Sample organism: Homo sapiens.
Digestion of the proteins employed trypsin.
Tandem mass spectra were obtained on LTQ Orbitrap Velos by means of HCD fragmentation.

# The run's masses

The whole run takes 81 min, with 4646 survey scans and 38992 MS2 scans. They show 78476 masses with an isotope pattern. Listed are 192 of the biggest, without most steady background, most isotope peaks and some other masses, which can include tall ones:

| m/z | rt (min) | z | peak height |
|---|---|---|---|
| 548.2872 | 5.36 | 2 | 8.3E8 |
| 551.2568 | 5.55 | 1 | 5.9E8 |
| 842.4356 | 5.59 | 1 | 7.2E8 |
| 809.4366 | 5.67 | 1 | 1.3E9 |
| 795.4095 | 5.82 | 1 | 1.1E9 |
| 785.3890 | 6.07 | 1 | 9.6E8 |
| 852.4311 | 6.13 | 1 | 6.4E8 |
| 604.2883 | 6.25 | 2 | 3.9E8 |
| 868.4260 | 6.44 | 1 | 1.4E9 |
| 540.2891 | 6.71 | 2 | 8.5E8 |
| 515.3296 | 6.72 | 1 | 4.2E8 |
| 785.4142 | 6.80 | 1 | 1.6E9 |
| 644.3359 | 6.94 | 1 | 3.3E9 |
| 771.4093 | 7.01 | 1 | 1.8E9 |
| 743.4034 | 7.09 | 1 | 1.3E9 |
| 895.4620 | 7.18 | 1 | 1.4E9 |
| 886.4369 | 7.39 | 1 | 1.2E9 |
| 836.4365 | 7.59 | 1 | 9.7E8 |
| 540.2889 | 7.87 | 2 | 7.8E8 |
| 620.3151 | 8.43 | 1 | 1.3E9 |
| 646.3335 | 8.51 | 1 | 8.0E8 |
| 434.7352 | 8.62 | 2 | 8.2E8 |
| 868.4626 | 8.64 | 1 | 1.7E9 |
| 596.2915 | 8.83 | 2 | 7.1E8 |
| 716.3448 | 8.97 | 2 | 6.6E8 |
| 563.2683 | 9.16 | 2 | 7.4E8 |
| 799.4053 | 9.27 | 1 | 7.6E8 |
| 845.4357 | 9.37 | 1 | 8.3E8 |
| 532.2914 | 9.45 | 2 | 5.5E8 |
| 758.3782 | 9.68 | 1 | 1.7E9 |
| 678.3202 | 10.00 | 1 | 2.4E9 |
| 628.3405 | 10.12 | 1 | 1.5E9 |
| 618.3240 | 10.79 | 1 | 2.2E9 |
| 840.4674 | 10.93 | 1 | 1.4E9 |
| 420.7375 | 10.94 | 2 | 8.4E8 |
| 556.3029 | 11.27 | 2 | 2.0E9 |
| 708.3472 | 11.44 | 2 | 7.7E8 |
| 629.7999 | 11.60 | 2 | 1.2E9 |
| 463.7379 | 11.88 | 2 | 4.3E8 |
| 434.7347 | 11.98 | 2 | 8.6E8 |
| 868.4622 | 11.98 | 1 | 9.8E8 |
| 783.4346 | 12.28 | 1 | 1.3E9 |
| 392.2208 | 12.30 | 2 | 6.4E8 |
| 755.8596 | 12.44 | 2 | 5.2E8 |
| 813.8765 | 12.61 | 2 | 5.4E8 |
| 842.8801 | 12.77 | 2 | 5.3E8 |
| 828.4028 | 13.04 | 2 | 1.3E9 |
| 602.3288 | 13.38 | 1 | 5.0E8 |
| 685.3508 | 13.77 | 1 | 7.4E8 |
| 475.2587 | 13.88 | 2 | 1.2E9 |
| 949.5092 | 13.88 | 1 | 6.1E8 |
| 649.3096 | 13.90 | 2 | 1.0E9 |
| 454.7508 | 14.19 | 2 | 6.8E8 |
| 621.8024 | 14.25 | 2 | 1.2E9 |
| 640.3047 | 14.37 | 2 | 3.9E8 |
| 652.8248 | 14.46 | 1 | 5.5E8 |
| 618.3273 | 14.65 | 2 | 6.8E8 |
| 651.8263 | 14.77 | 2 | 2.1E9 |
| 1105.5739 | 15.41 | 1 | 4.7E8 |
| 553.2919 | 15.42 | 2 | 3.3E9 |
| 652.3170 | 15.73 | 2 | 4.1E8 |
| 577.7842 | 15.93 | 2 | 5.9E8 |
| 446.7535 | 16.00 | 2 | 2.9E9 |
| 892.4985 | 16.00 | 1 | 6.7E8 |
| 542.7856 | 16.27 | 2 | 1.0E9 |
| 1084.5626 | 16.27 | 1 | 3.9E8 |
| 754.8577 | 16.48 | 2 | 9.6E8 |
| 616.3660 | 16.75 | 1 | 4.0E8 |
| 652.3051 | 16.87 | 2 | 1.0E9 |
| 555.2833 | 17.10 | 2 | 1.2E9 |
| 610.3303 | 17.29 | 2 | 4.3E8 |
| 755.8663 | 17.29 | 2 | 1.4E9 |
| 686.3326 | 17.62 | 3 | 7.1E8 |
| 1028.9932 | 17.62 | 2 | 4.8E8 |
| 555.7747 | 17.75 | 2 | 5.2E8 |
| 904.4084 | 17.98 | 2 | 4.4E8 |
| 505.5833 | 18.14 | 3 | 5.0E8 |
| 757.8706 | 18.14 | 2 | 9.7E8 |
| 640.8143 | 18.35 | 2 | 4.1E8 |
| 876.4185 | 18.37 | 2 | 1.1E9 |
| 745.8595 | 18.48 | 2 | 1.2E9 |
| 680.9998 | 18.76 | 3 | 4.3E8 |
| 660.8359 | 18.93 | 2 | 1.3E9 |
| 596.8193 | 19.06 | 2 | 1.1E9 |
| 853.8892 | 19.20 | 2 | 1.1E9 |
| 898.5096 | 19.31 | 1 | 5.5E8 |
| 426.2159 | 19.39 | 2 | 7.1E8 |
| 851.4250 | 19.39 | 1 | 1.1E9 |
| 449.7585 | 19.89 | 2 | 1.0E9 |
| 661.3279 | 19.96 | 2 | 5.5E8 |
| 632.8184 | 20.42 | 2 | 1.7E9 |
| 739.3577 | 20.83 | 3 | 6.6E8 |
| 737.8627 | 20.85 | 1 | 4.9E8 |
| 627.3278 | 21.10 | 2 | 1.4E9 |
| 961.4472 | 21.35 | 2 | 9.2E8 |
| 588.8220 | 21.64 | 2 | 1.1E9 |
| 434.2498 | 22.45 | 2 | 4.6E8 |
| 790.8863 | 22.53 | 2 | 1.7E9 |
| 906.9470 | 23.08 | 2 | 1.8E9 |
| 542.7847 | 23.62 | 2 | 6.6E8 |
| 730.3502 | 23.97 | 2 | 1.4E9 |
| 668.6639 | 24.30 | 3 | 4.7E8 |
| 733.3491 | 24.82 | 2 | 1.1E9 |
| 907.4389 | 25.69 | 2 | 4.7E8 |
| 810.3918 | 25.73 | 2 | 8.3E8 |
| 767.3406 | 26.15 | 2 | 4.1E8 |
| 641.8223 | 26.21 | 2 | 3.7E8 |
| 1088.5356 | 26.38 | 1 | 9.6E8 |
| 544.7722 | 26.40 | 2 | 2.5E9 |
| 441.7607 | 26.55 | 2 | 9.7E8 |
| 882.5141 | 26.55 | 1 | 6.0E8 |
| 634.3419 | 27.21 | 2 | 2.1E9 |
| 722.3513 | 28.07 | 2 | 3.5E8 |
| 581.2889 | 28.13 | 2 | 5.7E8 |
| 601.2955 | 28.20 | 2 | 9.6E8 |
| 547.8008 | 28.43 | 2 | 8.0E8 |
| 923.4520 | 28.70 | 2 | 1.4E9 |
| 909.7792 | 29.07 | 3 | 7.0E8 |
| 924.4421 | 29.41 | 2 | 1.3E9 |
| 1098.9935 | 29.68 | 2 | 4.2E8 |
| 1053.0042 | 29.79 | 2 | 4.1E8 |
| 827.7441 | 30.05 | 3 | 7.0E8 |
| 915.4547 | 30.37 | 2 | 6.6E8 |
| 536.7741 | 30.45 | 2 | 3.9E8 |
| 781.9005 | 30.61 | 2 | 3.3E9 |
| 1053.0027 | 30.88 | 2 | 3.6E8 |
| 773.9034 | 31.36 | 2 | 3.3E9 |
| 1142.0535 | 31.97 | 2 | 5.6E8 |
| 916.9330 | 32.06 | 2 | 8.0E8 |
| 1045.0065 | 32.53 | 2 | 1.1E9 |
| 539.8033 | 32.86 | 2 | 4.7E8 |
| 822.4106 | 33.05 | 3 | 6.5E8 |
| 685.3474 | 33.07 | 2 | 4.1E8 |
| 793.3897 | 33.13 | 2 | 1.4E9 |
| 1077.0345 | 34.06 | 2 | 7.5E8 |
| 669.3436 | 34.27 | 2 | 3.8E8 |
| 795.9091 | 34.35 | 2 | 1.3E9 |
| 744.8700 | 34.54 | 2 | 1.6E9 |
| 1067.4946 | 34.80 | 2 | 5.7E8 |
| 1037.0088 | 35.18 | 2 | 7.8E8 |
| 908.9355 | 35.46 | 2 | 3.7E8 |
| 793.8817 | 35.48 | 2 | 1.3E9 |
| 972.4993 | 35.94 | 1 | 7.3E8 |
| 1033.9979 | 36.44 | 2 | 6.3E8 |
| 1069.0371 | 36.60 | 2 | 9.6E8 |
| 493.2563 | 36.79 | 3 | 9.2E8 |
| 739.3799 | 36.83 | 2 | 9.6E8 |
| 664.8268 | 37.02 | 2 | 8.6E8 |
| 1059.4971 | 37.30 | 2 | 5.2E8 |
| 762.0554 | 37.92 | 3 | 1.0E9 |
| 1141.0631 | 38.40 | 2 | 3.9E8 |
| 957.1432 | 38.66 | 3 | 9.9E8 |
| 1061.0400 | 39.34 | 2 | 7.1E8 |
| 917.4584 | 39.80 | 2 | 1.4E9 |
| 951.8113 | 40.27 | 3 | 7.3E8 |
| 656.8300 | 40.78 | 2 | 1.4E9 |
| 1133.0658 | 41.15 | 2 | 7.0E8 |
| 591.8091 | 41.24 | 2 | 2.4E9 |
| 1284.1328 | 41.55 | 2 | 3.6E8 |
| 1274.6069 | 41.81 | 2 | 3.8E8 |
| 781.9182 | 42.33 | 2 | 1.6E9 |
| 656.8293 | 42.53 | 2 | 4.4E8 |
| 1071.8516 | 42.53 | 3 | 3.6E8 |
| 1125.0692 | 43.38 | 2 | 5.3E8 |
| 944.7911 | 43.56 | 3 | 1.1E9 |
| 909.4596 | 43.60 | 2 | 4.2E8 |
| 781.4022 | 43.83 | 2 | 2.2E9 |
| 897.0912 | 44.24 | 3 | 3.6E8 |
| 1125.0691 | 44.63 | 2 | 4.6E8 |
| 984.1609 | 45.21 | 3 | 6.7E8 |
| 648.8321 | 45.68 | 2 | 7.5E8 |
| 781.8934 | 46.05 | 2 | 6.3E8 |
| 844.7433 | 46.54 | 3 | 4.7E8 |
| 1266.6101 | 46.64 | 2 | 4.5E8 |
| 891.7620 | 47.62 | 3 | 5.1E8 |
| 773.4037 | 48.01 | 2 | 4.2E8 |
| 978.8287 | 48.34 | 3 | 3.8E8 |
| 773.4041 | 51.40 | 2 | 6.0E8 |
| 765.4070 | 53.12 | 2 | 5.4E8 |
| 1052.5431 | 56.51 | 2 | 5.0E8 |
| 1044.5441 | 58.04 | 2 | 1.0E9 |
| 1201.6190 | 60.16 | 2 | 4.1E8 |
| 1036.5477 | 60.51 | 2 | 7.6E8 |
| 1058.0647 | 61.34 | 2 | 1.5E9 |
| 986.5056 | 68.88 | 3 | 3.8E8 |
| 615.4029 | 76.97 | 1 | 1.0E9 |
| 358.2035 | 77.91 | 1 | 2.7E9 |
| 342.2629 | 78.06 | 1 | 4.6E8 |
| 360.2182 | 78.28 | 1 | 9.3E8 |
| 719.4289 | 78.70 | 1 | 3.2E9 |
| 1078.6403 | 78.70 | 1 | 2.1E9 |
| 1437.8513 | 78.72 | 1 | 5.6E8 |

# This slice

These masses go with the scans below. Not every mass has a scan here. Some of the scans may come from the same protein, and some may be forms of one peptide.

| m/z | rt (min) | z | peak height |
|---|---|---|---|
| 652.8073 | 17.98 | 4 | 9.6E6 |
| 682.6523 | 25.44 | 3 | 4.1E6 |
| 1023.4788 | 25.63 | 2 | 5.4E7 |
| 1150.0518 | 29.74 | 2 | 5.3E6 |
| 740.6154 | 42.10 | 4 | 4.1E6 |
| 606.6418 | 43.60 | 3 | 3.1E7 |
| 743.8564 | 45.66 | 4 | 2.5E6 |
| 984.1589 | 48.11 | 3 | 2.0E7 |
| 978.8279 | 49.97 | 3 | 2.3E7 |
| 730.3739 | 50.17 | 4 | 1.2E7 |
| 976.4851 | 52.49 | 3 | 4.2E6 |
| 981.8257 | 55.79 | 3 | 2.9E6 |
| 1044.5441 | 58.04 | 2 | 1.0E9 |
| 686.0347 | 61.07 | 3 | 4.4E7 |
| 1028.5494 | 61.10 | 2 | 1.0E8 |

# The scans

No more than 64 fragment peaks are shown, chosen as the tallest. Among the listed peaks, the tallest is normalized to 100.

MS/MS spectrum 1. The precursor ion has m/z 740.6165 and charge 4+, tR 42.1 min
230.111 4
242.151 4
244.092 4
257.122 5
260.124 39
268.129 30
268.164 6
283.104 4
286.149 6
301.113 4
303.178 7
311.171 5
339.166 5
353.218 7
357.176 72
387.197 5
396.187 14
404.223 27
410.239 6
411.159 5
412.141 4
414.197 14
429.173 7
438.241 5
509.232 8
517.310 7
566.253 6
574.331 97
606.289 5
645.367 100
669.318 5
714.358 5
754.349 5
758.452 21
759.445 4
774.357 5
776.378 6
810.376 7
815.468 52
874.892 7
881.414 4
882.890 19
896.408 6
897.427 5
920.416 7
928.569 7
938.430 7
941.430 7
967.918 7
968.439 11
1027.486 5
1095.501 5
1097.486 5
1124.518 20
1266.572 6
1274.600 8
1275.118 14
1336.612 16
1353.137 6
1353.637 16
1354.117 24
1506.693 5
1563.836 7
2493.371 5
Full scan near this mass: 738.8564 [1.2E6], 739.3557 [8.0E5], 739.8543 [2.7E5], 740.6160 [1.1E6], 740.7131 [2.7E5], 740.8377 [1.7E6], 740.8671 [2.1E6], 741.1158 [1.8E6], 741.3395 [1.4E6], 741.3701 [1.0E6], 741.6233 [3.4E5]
First choice: no peptide assigned

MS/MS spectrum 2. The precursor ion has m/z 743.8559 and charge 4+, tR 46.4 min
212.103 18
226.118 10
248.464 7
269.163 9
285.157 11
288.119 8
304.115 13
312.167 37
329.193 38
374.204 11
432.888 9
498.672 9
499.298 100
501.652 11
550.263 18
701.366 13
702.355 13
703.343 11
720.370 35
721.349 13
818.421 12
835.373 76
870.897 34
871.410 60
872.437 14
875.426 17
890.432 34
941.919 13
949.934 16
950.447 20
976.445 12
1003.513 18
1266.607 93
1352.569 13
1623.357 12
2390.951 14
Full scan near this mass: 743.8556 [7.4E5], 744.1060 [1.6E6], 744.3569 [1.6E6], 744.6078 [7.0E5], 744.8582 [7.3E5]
First choice: GPP[+15.9949]GPQGLP[+15.9949]GLAGTAGEP[+15.9949]GRDGNP[+15.9949]GSDGLPGR
Confidence: 0.35
Marked peaks: 329.193 y3 +PGR, 499.298 y5 +GL, 701.366 y7 +SD, 871.410 y9 +P[+15.9949]G, 835.373 y17(2+), 870.897 y18(2+) +A, 949.934 y20(2+) +GT, 550.263 b6, 720.370 b8 +GL, 890.432 b10 +P[+15.9949]G, 1003.513 b11 +L, 312.167 y3-NH3, 976.445 y21-H2O(2+), 702.355 b8-H2O, 703.343 b8-NH3, 872.437 b10-H2O, 226.118 internal-PQ

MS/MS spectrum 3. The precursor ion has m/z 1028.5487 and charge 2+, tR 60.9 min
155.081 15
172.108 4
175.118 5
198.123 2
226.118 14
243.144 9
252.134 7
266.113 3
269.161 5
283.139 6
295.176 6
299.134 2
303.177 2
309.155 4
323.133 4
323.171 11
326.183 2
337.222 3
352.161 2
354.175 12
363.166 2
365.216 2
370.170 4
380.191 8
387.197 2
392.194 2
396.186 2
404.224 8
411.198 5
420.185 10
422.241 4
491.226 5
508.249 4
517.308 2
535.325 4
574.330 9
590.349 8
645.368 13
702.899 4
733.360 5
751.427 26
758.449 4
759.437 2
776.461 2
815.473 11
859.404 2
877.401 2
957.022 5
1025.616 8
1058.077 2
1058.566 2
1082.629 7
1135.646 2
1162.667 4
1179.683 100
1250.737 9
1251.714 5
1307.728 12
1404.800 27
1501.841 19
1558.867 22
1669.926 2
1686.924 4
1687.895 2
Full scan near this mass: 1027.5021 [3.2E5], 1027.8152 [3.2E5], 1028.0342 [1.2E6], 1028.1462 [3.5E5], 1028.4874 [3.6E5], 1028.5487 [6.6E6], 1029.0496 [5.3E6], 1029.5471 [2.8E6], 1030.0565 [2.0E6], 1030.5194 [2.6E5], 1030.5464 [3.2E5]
First choice: GSPGAQGPPGAPGPLGIAGITGAR
Confidence: 0.99
Marked peaks: 175.118 y1 +R, 303.177 y3 +GA, 404.224 y4 +T, 517.308 y5 +I, 574.330 y6 +G, 645.368 y7 +A, 758.449 y8 +I, 815.473 y9 +G, 1025.616 y11 +PL, 1082.629 y12 +G, 1179.683 y13 +P, 590.349 y13(2+), 1307.728 y15 +GA, 1404.800 y16 +P, 702.899 y16(2+), 1501.841 y17 +P, 751.427 y17(2+), 1558.867 y18 +G, 1686.924 y19 +Q, 299.134 b4, 370.170 b5 +A, 387.197 y4-NH3, 1162.667 y13-NH3, 352.161 b5-H2O, 859.404 b11-H2O, 155.081 internal-PG, 226.118 internal-PGA, 252.134 internal-GPP, 283.139 internal-QGP, 309.155 internal-GPPG, 323.171 internal-PPGA, 354.175 internal-PGAQ, 365.216 internal-PGPL, 380.191 internal-QGPP, 411.198 internal-PGAQG, 422.241 internal-PGPLG, 508.249 internal-PGAQGP, 535.325 internal-PGPLGI

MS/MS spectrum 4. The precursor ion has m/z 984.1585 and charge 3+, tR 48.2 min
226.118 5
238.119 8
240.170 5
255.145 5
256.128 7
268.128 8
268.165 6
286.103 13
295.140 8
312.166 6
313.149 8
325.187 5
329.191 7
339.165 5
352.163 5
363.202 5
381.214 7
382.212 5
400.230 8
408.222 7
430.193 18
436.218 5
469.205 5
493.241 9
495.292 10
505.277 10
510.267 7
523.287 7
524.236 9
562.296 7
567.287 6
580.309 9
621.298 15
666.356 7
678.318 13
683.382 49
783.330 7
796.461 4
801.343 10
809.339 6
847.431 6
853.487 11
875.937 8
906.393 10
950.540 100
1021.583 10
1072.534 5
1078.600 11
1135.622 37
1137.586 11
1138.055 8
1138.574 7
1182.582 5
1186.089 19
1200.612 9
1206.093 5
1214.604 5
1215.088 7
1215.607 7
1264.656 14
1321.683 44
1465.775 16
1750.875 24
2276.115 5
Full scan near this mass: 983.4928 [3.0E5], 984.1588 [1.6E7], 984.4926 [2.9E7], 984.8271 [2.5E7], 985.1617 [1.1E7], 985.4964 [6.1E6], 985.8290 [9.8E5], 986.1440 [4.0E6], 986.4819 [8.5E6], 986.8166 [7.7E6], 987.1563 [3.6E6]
First choice: unassigned

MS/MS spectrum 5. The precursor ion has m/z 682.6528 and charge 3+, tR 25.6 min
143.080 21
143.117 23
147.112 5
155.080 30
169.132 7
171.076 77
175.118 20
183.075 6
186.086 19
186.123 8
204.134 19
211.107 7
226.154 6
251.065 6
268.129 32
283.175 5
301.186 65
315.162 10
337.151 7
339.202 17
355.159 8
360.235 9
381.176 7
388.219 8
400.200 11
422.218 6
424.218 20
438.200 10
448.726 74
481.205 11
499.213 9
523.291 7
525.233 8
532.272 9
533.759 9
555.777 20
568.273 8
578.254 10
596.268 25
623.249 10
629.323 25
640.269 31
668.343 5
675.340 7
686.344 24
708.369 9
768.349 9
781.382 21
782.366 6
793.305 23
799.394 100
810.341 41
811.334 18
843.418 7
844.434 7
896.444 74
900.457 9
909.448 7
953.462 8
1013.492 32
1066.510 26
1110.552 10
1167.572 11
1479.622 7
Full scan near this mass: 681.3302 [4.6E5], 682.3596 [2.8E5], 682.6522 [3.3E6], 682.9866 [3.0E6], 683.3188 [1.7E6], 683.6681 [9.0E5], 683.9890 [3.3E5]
First choice: GLP[+15.9949]GPP[+15.9949]GSNGNP[+15.9949]GPP[+15.9949]GPSGSPGK
Confidence: 0.65
Marked peaks: 147.112 y1 +K, 204.134 y2 +G, 301.186 y3 +P, 388.219 y4 +S, 532.272 y6 +SG, 629.323 y7 +P, 315.162 y7(2+), 686.344 y8 +G, 799.394 y9 +P[+15.9949], 400.200 y9(2+), 896.444 y10 +P, 448.726 y10(2+), 953.462 y11 +G, 1066.510 y12 +P[+15.9949], 533.759 y12(2+), 186.123 y2-H2O, 283.175 y3-H2O, 668.343 y8-H2O, 781.382 y9-H2O, 782.366 y9-NH3, 143.117 a2, 143.080 internal-P[+15.9949]G-CO, 155.080 internal-GP, 171.076 internal-P[+15.9949]G, 211.107 internal-PP[+15.9949], 268.129 internal-P[+15.9949]GP, 355.159 internal-PP[+15.9949]GS, 381.176 internal-P[+15.9949]GPP[+15.9949], 438.200 internal-P[+15.9949]GPP[+15.9949]G, 499.213 internal-P[+15.9949]GPSGS

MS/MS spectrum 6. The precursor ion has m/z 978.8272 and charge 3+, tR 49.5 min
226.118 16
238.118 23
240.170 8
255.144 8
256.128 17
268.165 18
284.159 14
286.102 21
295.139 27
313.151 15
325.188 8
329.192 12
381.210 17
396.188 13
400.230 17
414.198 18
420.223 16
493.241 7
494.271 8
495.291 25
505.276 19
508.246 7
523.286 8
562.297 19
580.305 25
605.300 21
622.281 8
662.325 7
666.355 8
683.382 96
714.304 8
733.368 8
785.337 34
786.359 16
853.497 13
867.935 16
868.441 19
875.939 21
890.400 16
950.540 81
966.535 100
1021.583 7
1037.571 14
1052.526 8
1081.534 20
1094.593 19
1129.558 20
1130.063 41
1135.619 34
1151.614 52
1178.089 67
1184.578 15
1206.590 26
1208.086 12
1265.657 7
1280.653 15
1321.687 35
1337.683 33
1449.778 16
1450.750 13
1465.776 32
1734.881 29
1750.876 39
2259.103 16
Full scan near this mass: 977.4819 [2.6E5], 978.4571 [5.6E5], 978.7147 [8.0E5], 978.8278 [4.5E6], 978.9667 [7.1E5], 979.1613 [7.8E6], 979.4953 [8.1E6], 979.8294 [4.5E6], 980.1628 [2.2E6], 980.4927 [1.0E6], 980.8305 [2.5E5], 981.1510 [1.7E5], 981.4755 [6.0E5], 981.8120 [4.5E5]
First choice: GPTGPIGPPGPAGQP[+15.9949]GDKGEGGAP[+15.9949]GLP[+15.9949]GIAGPR
Confidence: 0.70
Marked peaks: 329.192 y3 +GPR, 400.230 y4 +A, 683.382 y7 +P[+15.9949]GI, 853.497 y9 +GL, 966.535 y10 +P[+15.9949], 1037.571 y11 +A, 1094.593 y12 +G, 1151.614 y13 +G, 1280.653 y14 +E, 1337.683 y15 +G, 1465.776 y16 +K, 1750.876 y19 +P[+15.9949]GD, 875.939 y19(2+), 1052.526 y23(2+), 1129.558 y25(2+) +PG, 1178.089 y26(2+) +P, 1206.590 y27(2+) +G, 256.128 b3 +GPT, 313.151 b4 +G, 523.286 b6 +PI, 580.305 b7 +G, 255.144 y2-NH3, 666.355 y7-NH3, 238.118 b3-H2O, 295.139 b4-H2O, 505.276 b6-H2O, 562.297 b7-H2O, 495.291 a6, 226.118 internal-GPA, 268.165 internal-GPI, 284.159 internal-P[+15.9949]GL, 286.102 internal-P[+15.9949]GD, 325.188 internal-GPIG, 414.198 internal-P[+15.9949]GDK, 420.223 internal-PPGPA, 508.246 internal-PGPAGQ, 1130.063 y25(2+) 13C

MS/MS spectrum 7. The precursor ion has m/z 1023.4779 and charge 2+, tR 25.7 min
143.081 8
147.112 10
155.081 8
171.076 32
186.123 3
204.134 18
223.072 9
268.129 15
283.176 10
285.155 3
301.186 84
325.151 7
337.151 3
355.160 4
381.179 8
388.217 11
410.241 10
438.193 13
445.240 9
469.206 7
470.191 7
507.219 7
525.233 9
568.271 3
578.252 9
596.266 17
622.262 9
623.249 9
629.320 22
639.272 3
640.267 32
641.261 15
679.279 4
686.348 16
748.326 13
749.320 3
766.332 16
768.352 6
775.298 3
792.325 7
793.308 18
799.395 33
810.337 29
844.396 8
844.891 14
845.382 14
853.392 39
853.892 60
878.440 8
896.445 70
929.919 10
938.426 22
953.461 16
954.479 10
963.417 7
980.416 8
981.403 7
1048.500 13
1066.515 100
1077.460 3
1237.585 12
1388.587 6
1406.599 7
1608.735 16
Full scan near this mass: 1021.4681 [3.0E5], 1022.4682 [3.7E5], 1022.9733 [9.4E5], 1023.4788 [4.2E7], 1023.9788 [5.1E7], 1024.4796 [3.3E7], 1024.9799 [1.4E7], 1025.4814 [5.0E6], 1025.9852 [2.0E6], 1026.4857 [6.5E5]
First choice: GLP[+15.9949]GPP[+15.9949]GSNGNP[+15.9949]GPP[+15.9949]GPSGSPGK
Confidence: 0.70
Marked peaks: 147.112 y1 +K, 204.134 y2 +G, 301.186 y3 +P, 388.217 y4 +S, 445.240 y5 +G, 629.320 y7 +PS, 686.348 y8 +G, 799.395 y9 +P[+15.9949], 896.445 y10 +P, 953.461 y11 +G, 1066.515 y12 +P[+15.9949], 1237.585 y14 +GN, 1608.735 y18, 853.392 y19(2+) +P, 938.426 y21(2+) +P[+15.9949]G, 186.123 y2-H2O, 283.176 y3-H2O, 878.440 y10-H2O, 1048.500 y12-H2O, 844.396 y19-H2O(2+), 844.891 y19-NH3(2+), 929.919 y21-NH3(2+), 963.417 b11-NH3, 143.081 internal-P[+15.9949]G-CO, 155.081 internal-GP, 171.076 internal-P[+15.9949]G, 268.129 internal-P[+15.9949]GP, 325.151 internal-GPP[+15.9949]G, 355.160 internal-PP[+15.9949]GS, 381.179 internal-P[+15.9949]GPP[+15.9949], 469.206 internal-PP[+15.9949]GSN, 525.233 internal-P[+15.9949]GPP[+15.9949]GS, 853.892 y19(2+) 13C

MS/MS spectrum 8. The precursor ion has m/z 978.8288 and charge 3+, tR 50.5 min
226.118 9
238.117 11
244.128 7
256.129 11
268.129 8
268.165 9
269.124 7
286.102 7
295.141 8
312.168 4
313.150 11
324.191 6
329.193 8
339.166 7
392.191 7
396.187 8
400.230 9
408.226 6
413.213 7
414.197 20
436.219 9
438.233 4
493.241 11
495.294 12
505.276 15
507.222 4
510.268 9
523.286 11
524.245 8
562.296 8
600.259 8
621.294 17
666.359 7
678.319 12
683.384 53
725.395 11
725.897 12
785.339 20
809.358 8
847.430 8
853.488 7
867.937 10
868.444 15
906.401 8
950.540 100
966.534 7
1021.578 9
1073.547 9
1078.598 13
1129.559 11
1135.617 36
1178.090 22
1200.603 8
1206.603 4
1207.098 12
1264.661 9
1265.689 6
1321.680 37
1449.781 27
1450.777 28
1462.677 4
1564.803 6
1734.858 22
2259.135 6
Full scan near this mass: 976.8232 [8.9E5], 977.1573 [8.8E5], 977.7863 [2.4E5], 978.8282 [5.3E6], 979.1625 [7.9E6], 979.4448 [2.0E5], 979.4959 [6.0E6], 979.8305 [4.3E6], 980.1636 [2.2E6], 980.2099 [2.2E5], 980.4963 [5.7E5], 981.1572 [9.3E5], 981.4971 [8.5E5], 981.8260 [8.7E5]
First choice: GPTGPIGPP[+15.9949]GPAGQP[+15.9949]GDKGEGGAPGLP[+15.9949]GIAGPR
Confidence: 0.75
Marked peaks: 329.193 y3 +GPR, 400.230 y4 +A, 683.384 y7 +P[+15.9949]GI, 853.488 y9 +GL, 950.540 y10 +P, 1021.578 y11 +A, 1078.598 y12 +G, 1135.617 y13 +G, 1264.661 y14 +E, 1321.680 y15 +G, 1449.781 y16 +K, 725.395 y16(2+), 1564.803 y17 +D, 867.937 y19(2+) +P[+15.9949]G, 1129.559 y25(2+), 1178.090 y26(2+) +P, 1206.603 y27(2+) +G, 256.129 b3 +GPT, 313.150 b4 +G, 523.286 b6 +PI, 847.430 b10, 1200.603 b14, 312.168 y3-NH3, 666.359 y7-NH3, 238.117 b3-H2O, 295.141 b4-H2O, 392.191 b5-H2O, 505.276 b6-H2O, 562.296 b7-H2O, 495.294 a6, 226.118 internal-GPA, 244.128 internal-DK, 268.129 internal-GPP[+15.9949], 268.165 internal-GPI, 286.102 internal-P[+15.9949]GD, 339.166 internal-P[+15.9949]GPA, 396.187 internal-P[+15.9949]GPAG, 414.197 internal-P[+15.9949]GDK, 436.219 internal-PP[+15.9949]GPA, 438.233 internal-PGLP[+15.9949]G, 493.241 internal-PP[+15.9949]GPAG, 524.245 internal-P[+15.9949]GPAGQ, 600.259 internal-P[+15.9949]GDKGE, 725.897 y16(2+) 13C, 868.444 y19(2+) 13C, 1450.777 y16 13C

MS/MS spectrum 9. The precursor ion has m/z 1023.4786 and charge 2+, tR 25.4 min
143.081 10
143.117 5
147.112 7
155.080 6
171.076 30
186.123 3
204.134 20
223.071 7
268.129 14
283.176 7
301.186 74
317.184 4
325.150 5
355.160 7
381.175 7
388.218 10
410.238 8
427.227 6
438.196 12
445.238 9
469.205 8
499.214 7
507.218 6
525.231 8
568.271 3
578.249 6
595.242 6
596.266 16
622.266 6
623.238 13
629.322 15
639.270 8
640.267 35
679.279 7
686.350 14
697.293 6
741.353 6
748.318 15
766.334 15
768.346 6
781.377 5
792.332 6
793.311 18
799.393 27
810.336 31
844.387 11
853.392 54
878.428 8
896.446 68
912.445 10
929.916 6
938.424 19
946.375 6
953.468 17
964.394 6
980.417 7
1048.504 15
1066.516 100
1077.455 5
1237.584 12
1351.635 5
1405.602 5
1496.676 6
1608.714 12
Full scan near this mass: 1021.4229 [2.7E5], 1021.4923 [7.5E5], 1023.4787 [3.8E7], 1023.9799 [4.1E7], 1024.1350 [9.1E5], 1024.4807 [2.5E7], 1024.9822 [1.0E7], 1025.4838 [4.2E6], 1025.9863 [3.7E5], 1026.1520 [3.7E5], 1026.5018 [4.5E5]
First choice: GLP[+15.9949]GPP[+15.9949]GSNGNP[+15.9949]GPP[+15.9949]GPSGSPGK
Confidence: 0.70
Marked peaks: 147.112 y1 +K, 204.134 y2 +G, 301.186 y3 +P, 388.218 y4 +S, 445.238 y5 +G, 629.322 y7 +PS, 686.350 y8 +G, 799.393 y9 +P[+15.9949], 896.446 y10 +P, 953.468 y11 +G, 1066.516 y12 +P[+15.9949], 1237.584 y14 +GN, 1608.714 y18, 853.392 y19(2+) +P, 938.424 y21(2+) +P[+15.9949]G, 186.123 y2-H2O, 283.176 y3-H2O, 427.227 y5-H2O, 781.377 y9-H2O, 878.428 y10-H2O, 1048.504 y12-H2O, 844.387 y19-H2O(2+), 929.916 y21-NH3(2+), 1496.676 b17-H2O, 143.117 a2, 143.081 internal-P[+15.9949]G-CO, 155.080 internal-GP, 171.076 internal-P[+15.9949]G, 268.129 internal-P[+15.9949]GP, 325.150 internal-GPP[+15.9949]G, 355.160 internal-PP[+15.9949]GS, 381.175 internal-P[+15.9949]GPP[+15.9949], 438.196 internal-P[+15.9949]GPP[+15.9949]G, 469.205 internal-PP[+15.9949]GSN, 499.214 internal-P[+15.9949]GPSGS, 525.231 internal-P[+15.9949]GPP[+15.9949]GS

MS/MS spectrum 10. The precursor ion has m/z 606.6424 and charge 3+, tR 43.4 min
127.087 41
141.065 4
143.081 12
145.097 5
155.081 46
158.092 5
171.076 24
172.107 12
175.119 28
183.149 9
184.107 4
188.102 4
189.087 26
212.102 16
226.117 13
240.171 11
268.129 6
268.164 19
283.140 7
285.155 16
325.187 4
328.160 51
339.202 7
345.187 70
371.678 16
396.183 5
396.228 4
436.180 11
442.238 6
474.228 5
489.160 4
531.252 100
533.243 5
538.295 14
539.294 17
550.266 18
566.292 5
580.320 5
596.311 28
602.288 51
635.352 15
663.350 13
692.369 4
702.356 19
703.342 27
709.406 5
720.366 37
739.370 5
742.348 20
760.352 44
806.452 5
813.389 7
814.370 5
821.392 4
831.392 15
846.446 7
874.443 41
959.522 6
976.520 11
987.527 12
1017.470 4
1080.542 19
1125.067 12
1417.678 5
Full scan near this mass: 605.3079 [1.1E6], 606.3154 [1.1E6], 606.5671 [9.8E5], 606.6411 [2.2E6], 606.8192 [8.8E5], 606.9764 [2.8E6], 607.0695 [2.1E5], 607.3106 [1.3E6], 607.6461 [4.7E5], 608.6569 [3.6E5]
First choice: GPP[+15.9949]GPQGLPGLAGTAGEP[+15.9949]GR
Confidence: 0.65
Also possible: GP[+15.9949]PGPQGLPGLAGTAGEP[+15.9949]GR (0.05)
Marked peaks, taking the likeliest candidate: 175.119 y1 +R, 345.187 y3 +P[+15.9949]G, 474.228 y4 +E, 531.252 y5 +G, 602.288 y6 +A, 703.342 y7 +T, 760.352 y8 +G, 831.392 y9 +A, 155.081 b2 +GP, 268.129 b3 +P[+15.9949], 550.266 b6 +GPQ, 720.366 b8 +GL, 874.443 b10 +PG, 987.527 b11 +L, 158.092 y1-NH3, 328.160 y3-NH3, 742.348 y8-H2O, 371.678 y8-H2O(2+), 813.389 y9-H2O, 814.370 y9-NH3, 1080.542 y12-H2O, 702.356 b8-H2O, 127.087 a2, 692.369 a8, 846.446 a10, 143.081 internal-P[+15.9949]G-CO, 171.076 internal-P[+15.9949]G, 226.117 internal-PQ, 268.164 internal-GLP, 283.140 internal-GPQ, 325.187 internal-GLPG, 339.202 internal-PGLA, 566.292 internal-P[+15.9949]GPQGL

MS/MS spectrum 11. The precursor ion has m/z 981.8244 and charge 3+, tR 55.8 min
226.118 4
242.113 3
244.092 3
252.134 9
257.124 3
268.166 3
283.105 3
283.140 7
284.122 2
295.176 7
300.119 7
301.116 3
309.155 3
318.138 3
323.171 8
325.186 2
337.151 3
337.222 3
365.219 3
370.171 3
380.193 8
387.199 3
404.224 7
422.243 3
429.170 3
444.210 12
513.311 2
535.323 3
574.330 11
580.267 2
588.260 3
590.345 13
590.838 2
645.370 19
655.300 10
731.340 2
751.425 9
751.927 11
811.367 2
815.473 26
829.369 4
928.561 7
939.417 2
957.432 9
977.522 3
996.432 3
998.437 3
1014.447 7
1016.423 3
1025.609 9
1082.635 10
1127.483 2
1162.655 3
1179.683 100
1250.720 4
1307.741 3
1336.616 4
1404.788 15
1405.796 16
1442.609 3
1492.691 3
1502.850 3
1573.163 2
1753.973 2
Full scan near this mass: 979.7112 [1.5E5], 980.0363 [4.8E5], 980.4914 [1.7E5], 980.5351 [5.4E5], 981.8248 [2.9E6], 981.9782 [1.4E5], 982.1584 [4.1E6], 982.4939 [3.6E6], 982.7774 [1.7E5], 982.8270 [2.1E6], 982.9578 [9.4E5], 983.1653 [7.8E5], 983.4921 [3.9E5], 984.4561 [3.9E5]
First choice: no reliable match

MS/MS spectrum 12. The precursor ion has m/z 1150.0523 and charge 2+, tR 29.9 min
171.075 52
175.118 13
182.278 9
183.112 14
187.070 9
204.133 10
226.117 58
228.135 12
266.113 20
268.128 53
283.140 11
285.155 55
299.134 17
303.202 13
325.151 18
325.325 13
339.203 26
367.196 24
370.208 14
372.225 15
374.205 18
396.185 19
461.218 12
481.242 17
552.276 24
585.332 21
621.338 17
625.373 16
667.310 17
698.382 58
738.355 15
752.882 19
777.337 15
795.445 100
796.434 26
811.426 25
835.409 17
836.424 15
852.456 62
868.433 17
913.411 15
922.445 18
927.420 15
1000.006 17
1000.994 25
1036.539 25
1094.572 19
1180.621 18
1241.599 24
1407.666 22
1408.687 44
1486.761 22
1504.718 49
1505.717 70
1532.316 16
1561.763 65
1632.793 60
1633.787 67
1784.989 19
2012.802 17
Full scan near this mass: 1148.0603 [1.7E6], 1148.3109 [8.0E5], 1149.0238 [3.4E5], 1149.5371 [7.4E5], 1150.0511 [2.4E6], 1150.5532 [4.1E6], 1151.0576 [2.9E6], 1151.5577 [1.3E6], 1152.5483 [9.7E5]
First choice: GEGGPP[+15.9949]GVAGPP[+15.9949]GGSGP[+15.9949]AGPP[+15.9949]GPQGVK
Confidence: 0.35
Marked peaks: 303.202 y3 +GVK, 585.332 y6 +GPQ, 698.382 y7 +P[+15.9949], 795.445 y8 +P, 852.456 y9 +G, 1036.539 y11 +P[+15.9949]A, 1407.666 y16, 1504.718 y17 +P, 752.882 y17(2+), 1561.763 y18 +G, 1632.793 y19 +A, 1000.006 y23(2+), 187.070 b2 +GE, 667.310 b8, 738.355 b9 +A, 777.337 b10-H2O, 226.117 internal-AGP, 228.135 internal-GVA, 268.128 internal-GPP[+15.9949], 283.140 internal-GPQ, 285.155 internal-QGV, 299.134 internal-GP[+15.9949]AG, 325.151 internal-GGPP[+15.9949], 367.196 internal-PP[+15.9949]GV, 396.185 internal-P[+15.9949]GPQ, 552.276 internal-P[+15.9949]GPQGV, 1505.717 y17 13C, 1633.787 y19 13C

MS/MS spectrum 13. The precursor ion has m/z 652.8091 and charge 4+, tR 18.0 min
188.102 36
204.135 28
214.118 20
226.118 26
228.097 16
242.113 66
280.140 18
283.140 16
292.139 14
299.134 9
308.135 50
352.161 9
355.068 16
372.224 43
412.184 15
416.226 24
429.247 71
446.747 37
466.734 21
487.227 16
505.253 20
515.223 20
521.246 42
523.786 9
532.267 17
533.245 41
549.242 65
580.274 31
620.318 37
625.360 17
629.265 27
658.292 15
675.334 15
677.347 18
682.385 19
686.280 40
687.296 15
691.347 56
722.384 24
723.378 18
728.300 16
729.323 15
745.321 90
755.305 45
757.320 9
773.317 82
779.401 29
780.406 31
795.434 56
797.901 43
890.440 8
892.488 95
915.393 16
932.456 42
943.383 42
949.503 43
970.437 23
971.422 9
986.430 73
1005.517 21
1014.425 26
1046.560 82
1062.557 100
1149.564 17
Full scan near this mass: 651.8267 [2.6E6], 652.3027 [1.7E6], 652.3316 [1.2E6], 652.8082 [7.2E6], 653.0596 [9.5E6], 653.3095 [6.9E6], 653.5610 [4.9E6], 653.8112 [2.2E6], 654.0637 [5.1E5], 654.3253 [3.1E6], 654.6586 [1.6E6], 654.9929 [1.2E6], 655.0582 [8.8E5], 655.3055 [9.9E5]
First choice: GDRGENGSP[+15.9949]GAP[+15.9949]GAP[+15.9949]GHPGPP[+15.9949]GPVGPAGK
Confidence: 0.60
Also possible: GDRGENGSP[+15.9949]GAP[+15.9949]GAPGHP[+15.9949]GPP[+15.9949]GPVGPAGK (0.10)
Marked peaks, taking the likeliest candidate: 204.135 y2 +GK, 372.224 y4 +PA, 429.247 y5 +G, 625.360 y7 +PV, 682.385 y8 +G, 795.434 y9 +P[+15.9949], 892.488 y10 +P, 446.747 y10(2+), 949.503 y11 +G, 1046.560 y12 +P, 523.786 y12(2+), 677.347 y15(2+) +P[+15.9949]GH, 797.901 y18(2+) +P[+15.9949]GA, 532.267 y18(3+), 515.223 b5, 629.265 b6 +N, 686.280 b7 +G, 773.317 b8 +S, 943.383 b10 +P[+15.9949]G, 1014.425 b11 +A, 755.305 b8-H2O, 487.227 a5, 658.292 a7, 745.321 a8, 915.393 a10, 986.430 a11, 226.118 internal-GPA, 242.113 internal-P[+15.9949]GA, 283.140 internal-GPAG, 292.139 internal-GHP, 299.134 internal-GAP[+15.9949]G, 308.135 internal-P[+15.9949]GH, 412.184 internal-P[+15.9949]GAP[+15.9949]G, 549.242 internal-P[+15.9949]GAP[+15.9949]GH

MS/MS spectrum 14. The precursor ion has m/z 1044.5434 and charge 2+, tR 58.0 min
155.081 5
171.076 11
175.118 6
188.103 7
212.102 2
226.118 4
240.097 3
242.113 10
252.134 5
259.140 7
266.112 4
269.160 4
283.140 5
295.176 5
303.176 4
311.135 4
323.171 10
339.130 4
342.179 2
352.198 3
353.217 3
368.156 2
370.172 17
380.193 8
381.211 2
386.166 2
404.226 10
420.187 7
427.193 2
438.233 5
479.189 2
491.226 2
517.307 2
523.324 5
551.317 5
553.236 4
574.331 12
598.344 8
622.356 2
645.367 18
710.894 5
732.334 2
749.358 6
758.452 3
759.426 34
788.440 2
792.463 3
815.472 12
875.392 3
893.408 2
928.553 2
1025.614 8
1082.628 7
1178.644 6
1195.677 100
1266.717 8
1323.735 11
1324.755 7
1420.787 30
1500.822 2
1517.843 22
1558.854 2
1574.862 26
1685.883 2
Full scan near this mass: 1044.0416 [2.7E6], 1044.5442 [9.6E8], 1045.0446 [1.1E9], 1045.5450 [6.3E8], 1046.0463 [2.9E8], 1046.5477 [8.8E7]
Relative to scan 3, the neutral mass is about 31.99 Da heavier. Shared peaks include that scan's y4, y5, y6, y7, y8, y9, y11 and y12.
First choice: GSP[+15.9949]GAQGPPGAP[+15.9949]GPLGIAGITGAR
Confidence: 0.70
Marked peaks: 175.118 y1 +R, 303.176 y3 +GA, 404.226 y4 +T, 517.307 y5 +I, 574.331 y6 +G, 645.367 y7 +A, 758.452 y8 +I, 815.472 y9 +G, 928.553 y10 +L, 1025.614 y11 +P, 1082.628 y12 +G, 1195.677 y13 +P[+15.9949], 598.344 y13(2+), 1266.717 y14 +A, 1323.735 y15 +G, 1420.787 y16 +P, 710.894 y16(2+), 1517.843 y17 +P, 759.426 y17(2+), 1574.862 y18 +G, 386.166 b5, 893.408 b11, 1178.644 y13-NH3, 1500.822 y17-NH3, 1685.883 y19-NH3, 240.097 b3-H2O, 368.156 b5-H2O, 553.236 b7-H2O, 875.392 b11-H2O, 155.081 internal-GP, 171.076 internal-P[+15.9949]G, 226.118 internal-PGA, 242.113 internal-P[+15.9949]GA, 252.134 internal-GPP, 283.140 internal-QGP, 323.171 internal-PPGA, 370.172 internal-P[+15.9949]GAQ, 380.193 internal-QGPP, 381.211 internal-P[+15.9949]GPL, 427.193 internal-P[+15.9949]GAQG, 438.233 internal-P[+15.9949]GPLG, 551.317 internal-P[+15.9949]GPLGI

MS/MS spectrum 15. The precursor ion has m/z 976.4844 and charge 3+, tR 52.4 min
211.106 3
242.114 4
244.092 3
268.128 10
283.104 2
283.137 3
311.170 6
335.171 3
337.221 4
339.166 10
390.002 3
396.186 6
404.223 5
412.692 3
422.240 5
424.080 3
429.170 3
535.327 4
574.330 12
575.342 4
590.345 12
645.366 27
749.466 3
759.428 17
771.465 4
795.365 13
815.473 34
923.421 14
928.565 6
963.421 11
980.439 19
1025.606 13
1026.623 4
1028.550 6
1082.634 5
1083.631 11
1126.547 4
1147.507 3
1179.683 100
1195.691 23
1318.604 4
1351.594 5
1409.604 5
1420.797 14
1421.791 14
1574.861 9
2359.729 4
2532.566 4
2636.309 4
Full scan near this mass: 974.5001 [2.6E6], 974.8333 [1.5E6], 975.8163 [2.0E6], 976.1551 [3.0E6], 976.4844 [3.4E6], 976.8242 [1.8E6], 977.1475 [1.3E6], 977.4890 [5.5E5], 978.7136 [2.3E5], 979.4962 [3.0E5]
First choice: GDAGQP[+15.9949]GEKGSPGAQGPP[+15.9949]GAPGPLGIAGITGAR
Confidence: 0.15
Also possible: GDAGQPGEKGSP[+15.9949]GAQGPP[+15.9949]GAPGPLGIAGITGAR (0.15)
Marked peaks, taking the likeliest candidate: 404.223 y4, 574.330 y6 +GI, 645.366 y7 +A, 815.473 y9 +GI, 928.565 y10 +L, 1025.606 y11 +P, 1082.634 y12 +G, 1179.683 y13 +P, 590.345 y13(2+), 1420.797 y16 +P[+15.9949]GA, 759.428 y17(2+) +P, 1574.861 y18 +G, 244.092 b3 +GDA, 429.170 b5 +GQ, 923.421 b21(2+), 283.104 b4-H2O, 211.106 internal-PP[+15.9949], 242.114 internal-QP[+15.9949], 268.128 internal-GPP[+15.9949], 283.137 internal-QGP, 339.166 internal-PP[+15.9949]GA, 396.186 internal-QGPP[+15.9949], 422.240 internal-PGPLG, 535.327 internal-PGPLGI, 1421.791 y16 13C

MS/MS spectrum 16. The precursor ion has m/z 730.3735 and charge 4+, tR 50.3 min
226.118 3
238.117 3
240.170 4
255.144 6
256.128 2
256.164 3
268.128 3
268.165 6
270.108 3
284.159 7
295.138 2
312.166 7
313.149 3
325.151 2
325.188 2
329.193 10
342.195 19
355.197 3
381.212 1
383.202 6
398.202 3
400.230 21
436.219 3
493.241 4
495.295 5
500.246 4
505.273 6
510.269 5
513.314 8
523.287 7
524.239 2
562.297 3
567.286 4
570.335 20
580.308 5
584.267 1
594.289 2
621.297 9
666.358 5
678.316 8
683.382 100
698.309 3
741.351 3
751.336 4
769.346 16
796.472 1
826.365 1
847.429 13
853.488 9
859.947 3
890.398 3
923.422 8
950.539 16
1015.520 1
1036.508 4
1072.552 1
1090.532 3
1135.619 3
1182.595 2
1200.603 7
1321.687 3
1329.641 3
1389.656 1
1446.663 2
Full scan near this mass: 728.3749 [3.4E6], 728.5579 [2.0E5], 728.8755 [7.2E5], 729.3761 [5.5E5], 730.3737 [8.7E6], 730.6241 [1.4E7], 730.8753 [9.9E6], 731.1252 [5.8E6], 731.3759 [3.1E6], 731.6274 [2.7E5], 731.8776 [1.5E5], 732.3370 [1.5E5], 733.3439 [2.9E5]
First choice: GPTGPIGPP[+15.9949]GPAGQPGDKGEGGAPGLP[+15.9949]GIAGPR
Confidence: 0.65
Marked peaks: 329.193 y3 +GPR, 400.230 y4 +A, 513.314 y5 +I, 570.335 y6 +G, 683.382 y7 +P[+15.9949], 342.195 y7(2+), 796.472 y8 +L, 853.488 y9 +G, 950.539 y10 +P, 1135.619 y13 +GGA, 1321.687 y15 +GE, 859.947 y19(2+), 256.128 b3 +GPT, 313.149 b4 +G, 523.287 b6 +PI, 580.308 b7 +G, 847.429 b10 +PP[+15.9949]G, 1015.520 b12 +PA, 1200.603 b14 +GQ, 255.144 y2-NH3, 312.166 y3-NH3, 383.202 y4-NH3, 666.358 y7-NH3, 238.117 b3-H2O, 295.138 b4-H2O, 505.273 b6-H2O, 562.297 b7-H2O, 1182.595 b14-H2O, 495.295 a6, 226.118 internal-QP, 268.128 internal-GPP[+15.9949], 268.165 internal-GPI, 270.108 internal-PGD, 284.159 internal-GLP[+15.9949], 325.151 internal-GPP[+15.9949]G, 325.188 internal-GPIG, 355.197 internal-P[+15.9949]GIA, 381.212 internal-IGPP[+15.9949], 398.202 internal-PGDK, 436.219 internal-PP[+15.9949]GPA, 493.241 internal-PP[+15.9949]GPAG, 584.267 internal-PGDKGE

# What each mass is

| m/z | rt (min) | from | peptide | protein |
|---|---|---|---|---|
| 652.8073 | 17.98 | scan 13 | GDRGENGSP[+15.9949]GAP[+15.9949]GAP[+15.9949]GHPGPP[+15.9949]GPVGPAGK (uncertain) | COL3A1, if the peptide is right |
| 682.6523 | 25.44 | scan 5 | GLP[+15.9949]GPP[+15.9949]GSNGNP[+15.9949]GPP[+15.9949]GPSGSPGK (uncertain) | COL3A1, if the peptide is right |
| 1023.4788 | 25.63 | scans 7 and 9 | GLP[+15.9949]GPP[+15.9949]GSNGNP[+15.9949]GPP[+15.9949]GPSGSPGK (uncertain) | COL3A1, if the peptide is right |
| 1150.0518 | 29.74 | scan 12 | GEGGPP[+15.9949]GVAGPP[+15.9949]GGSGP[+15.9949]AGPP[+15.9949]GPQGVK (only a guess) | COL3A1, if the peptide is right |
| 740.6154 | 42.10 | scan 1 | unknown | - |
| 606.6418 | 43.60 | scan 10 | GPP[+15.9949]GPQGLPGLAGTAGEP[+15.9949]GR (uncertain) | COL3A1, if the peptide is right |
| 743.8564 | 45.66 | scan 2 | GPP[+15.9949]GPQGLP[+15.9949]GLAGTAGEP[+15.9949]GRDGNP[+15.9949]GSDGLPGR (only a guess) | COL3A1, if the peptide is right |
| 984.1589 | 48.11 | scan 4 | unknown | - |
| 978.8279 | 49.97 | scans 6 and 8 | GPTGPIGPP[+15.9949]GPAGQP[+15.9949]GDKGEGGAPGLP[+15.9949]GIAGPR (uncertain) | COL3A1, if the peptide is right |
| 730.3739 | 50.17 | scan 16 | GPTGPIGPP[+15.9949]GPAGQPGDKGEGGAPGLP[+15.9949]GIAGPR (uncertain) | COL3A1, if the peptide is right |
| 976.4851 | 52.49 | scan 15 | GDAGQP[+15.9949]GEKGSPGAQGPP[+15.9949]GAPGPLGIAGITGAR (only a guess) | COL3A1, if the peptide is right |
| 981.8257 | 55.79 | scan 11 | unknown | - |
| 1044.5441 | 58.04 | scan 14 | GSP[+15.9949]GAQGPPGAP[+15.9949]GPLGIAGITGAR (uncertain) | COL3A1, if the peptide is right |
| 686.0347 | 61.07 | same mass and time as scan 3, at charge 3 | GSPGAQGPPGAPGPLGIAGITGAR | COL3A1 |
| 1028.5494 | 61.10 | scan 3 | GSPGAQGPPGAPGPLGIAGITGAR | COL3A1 |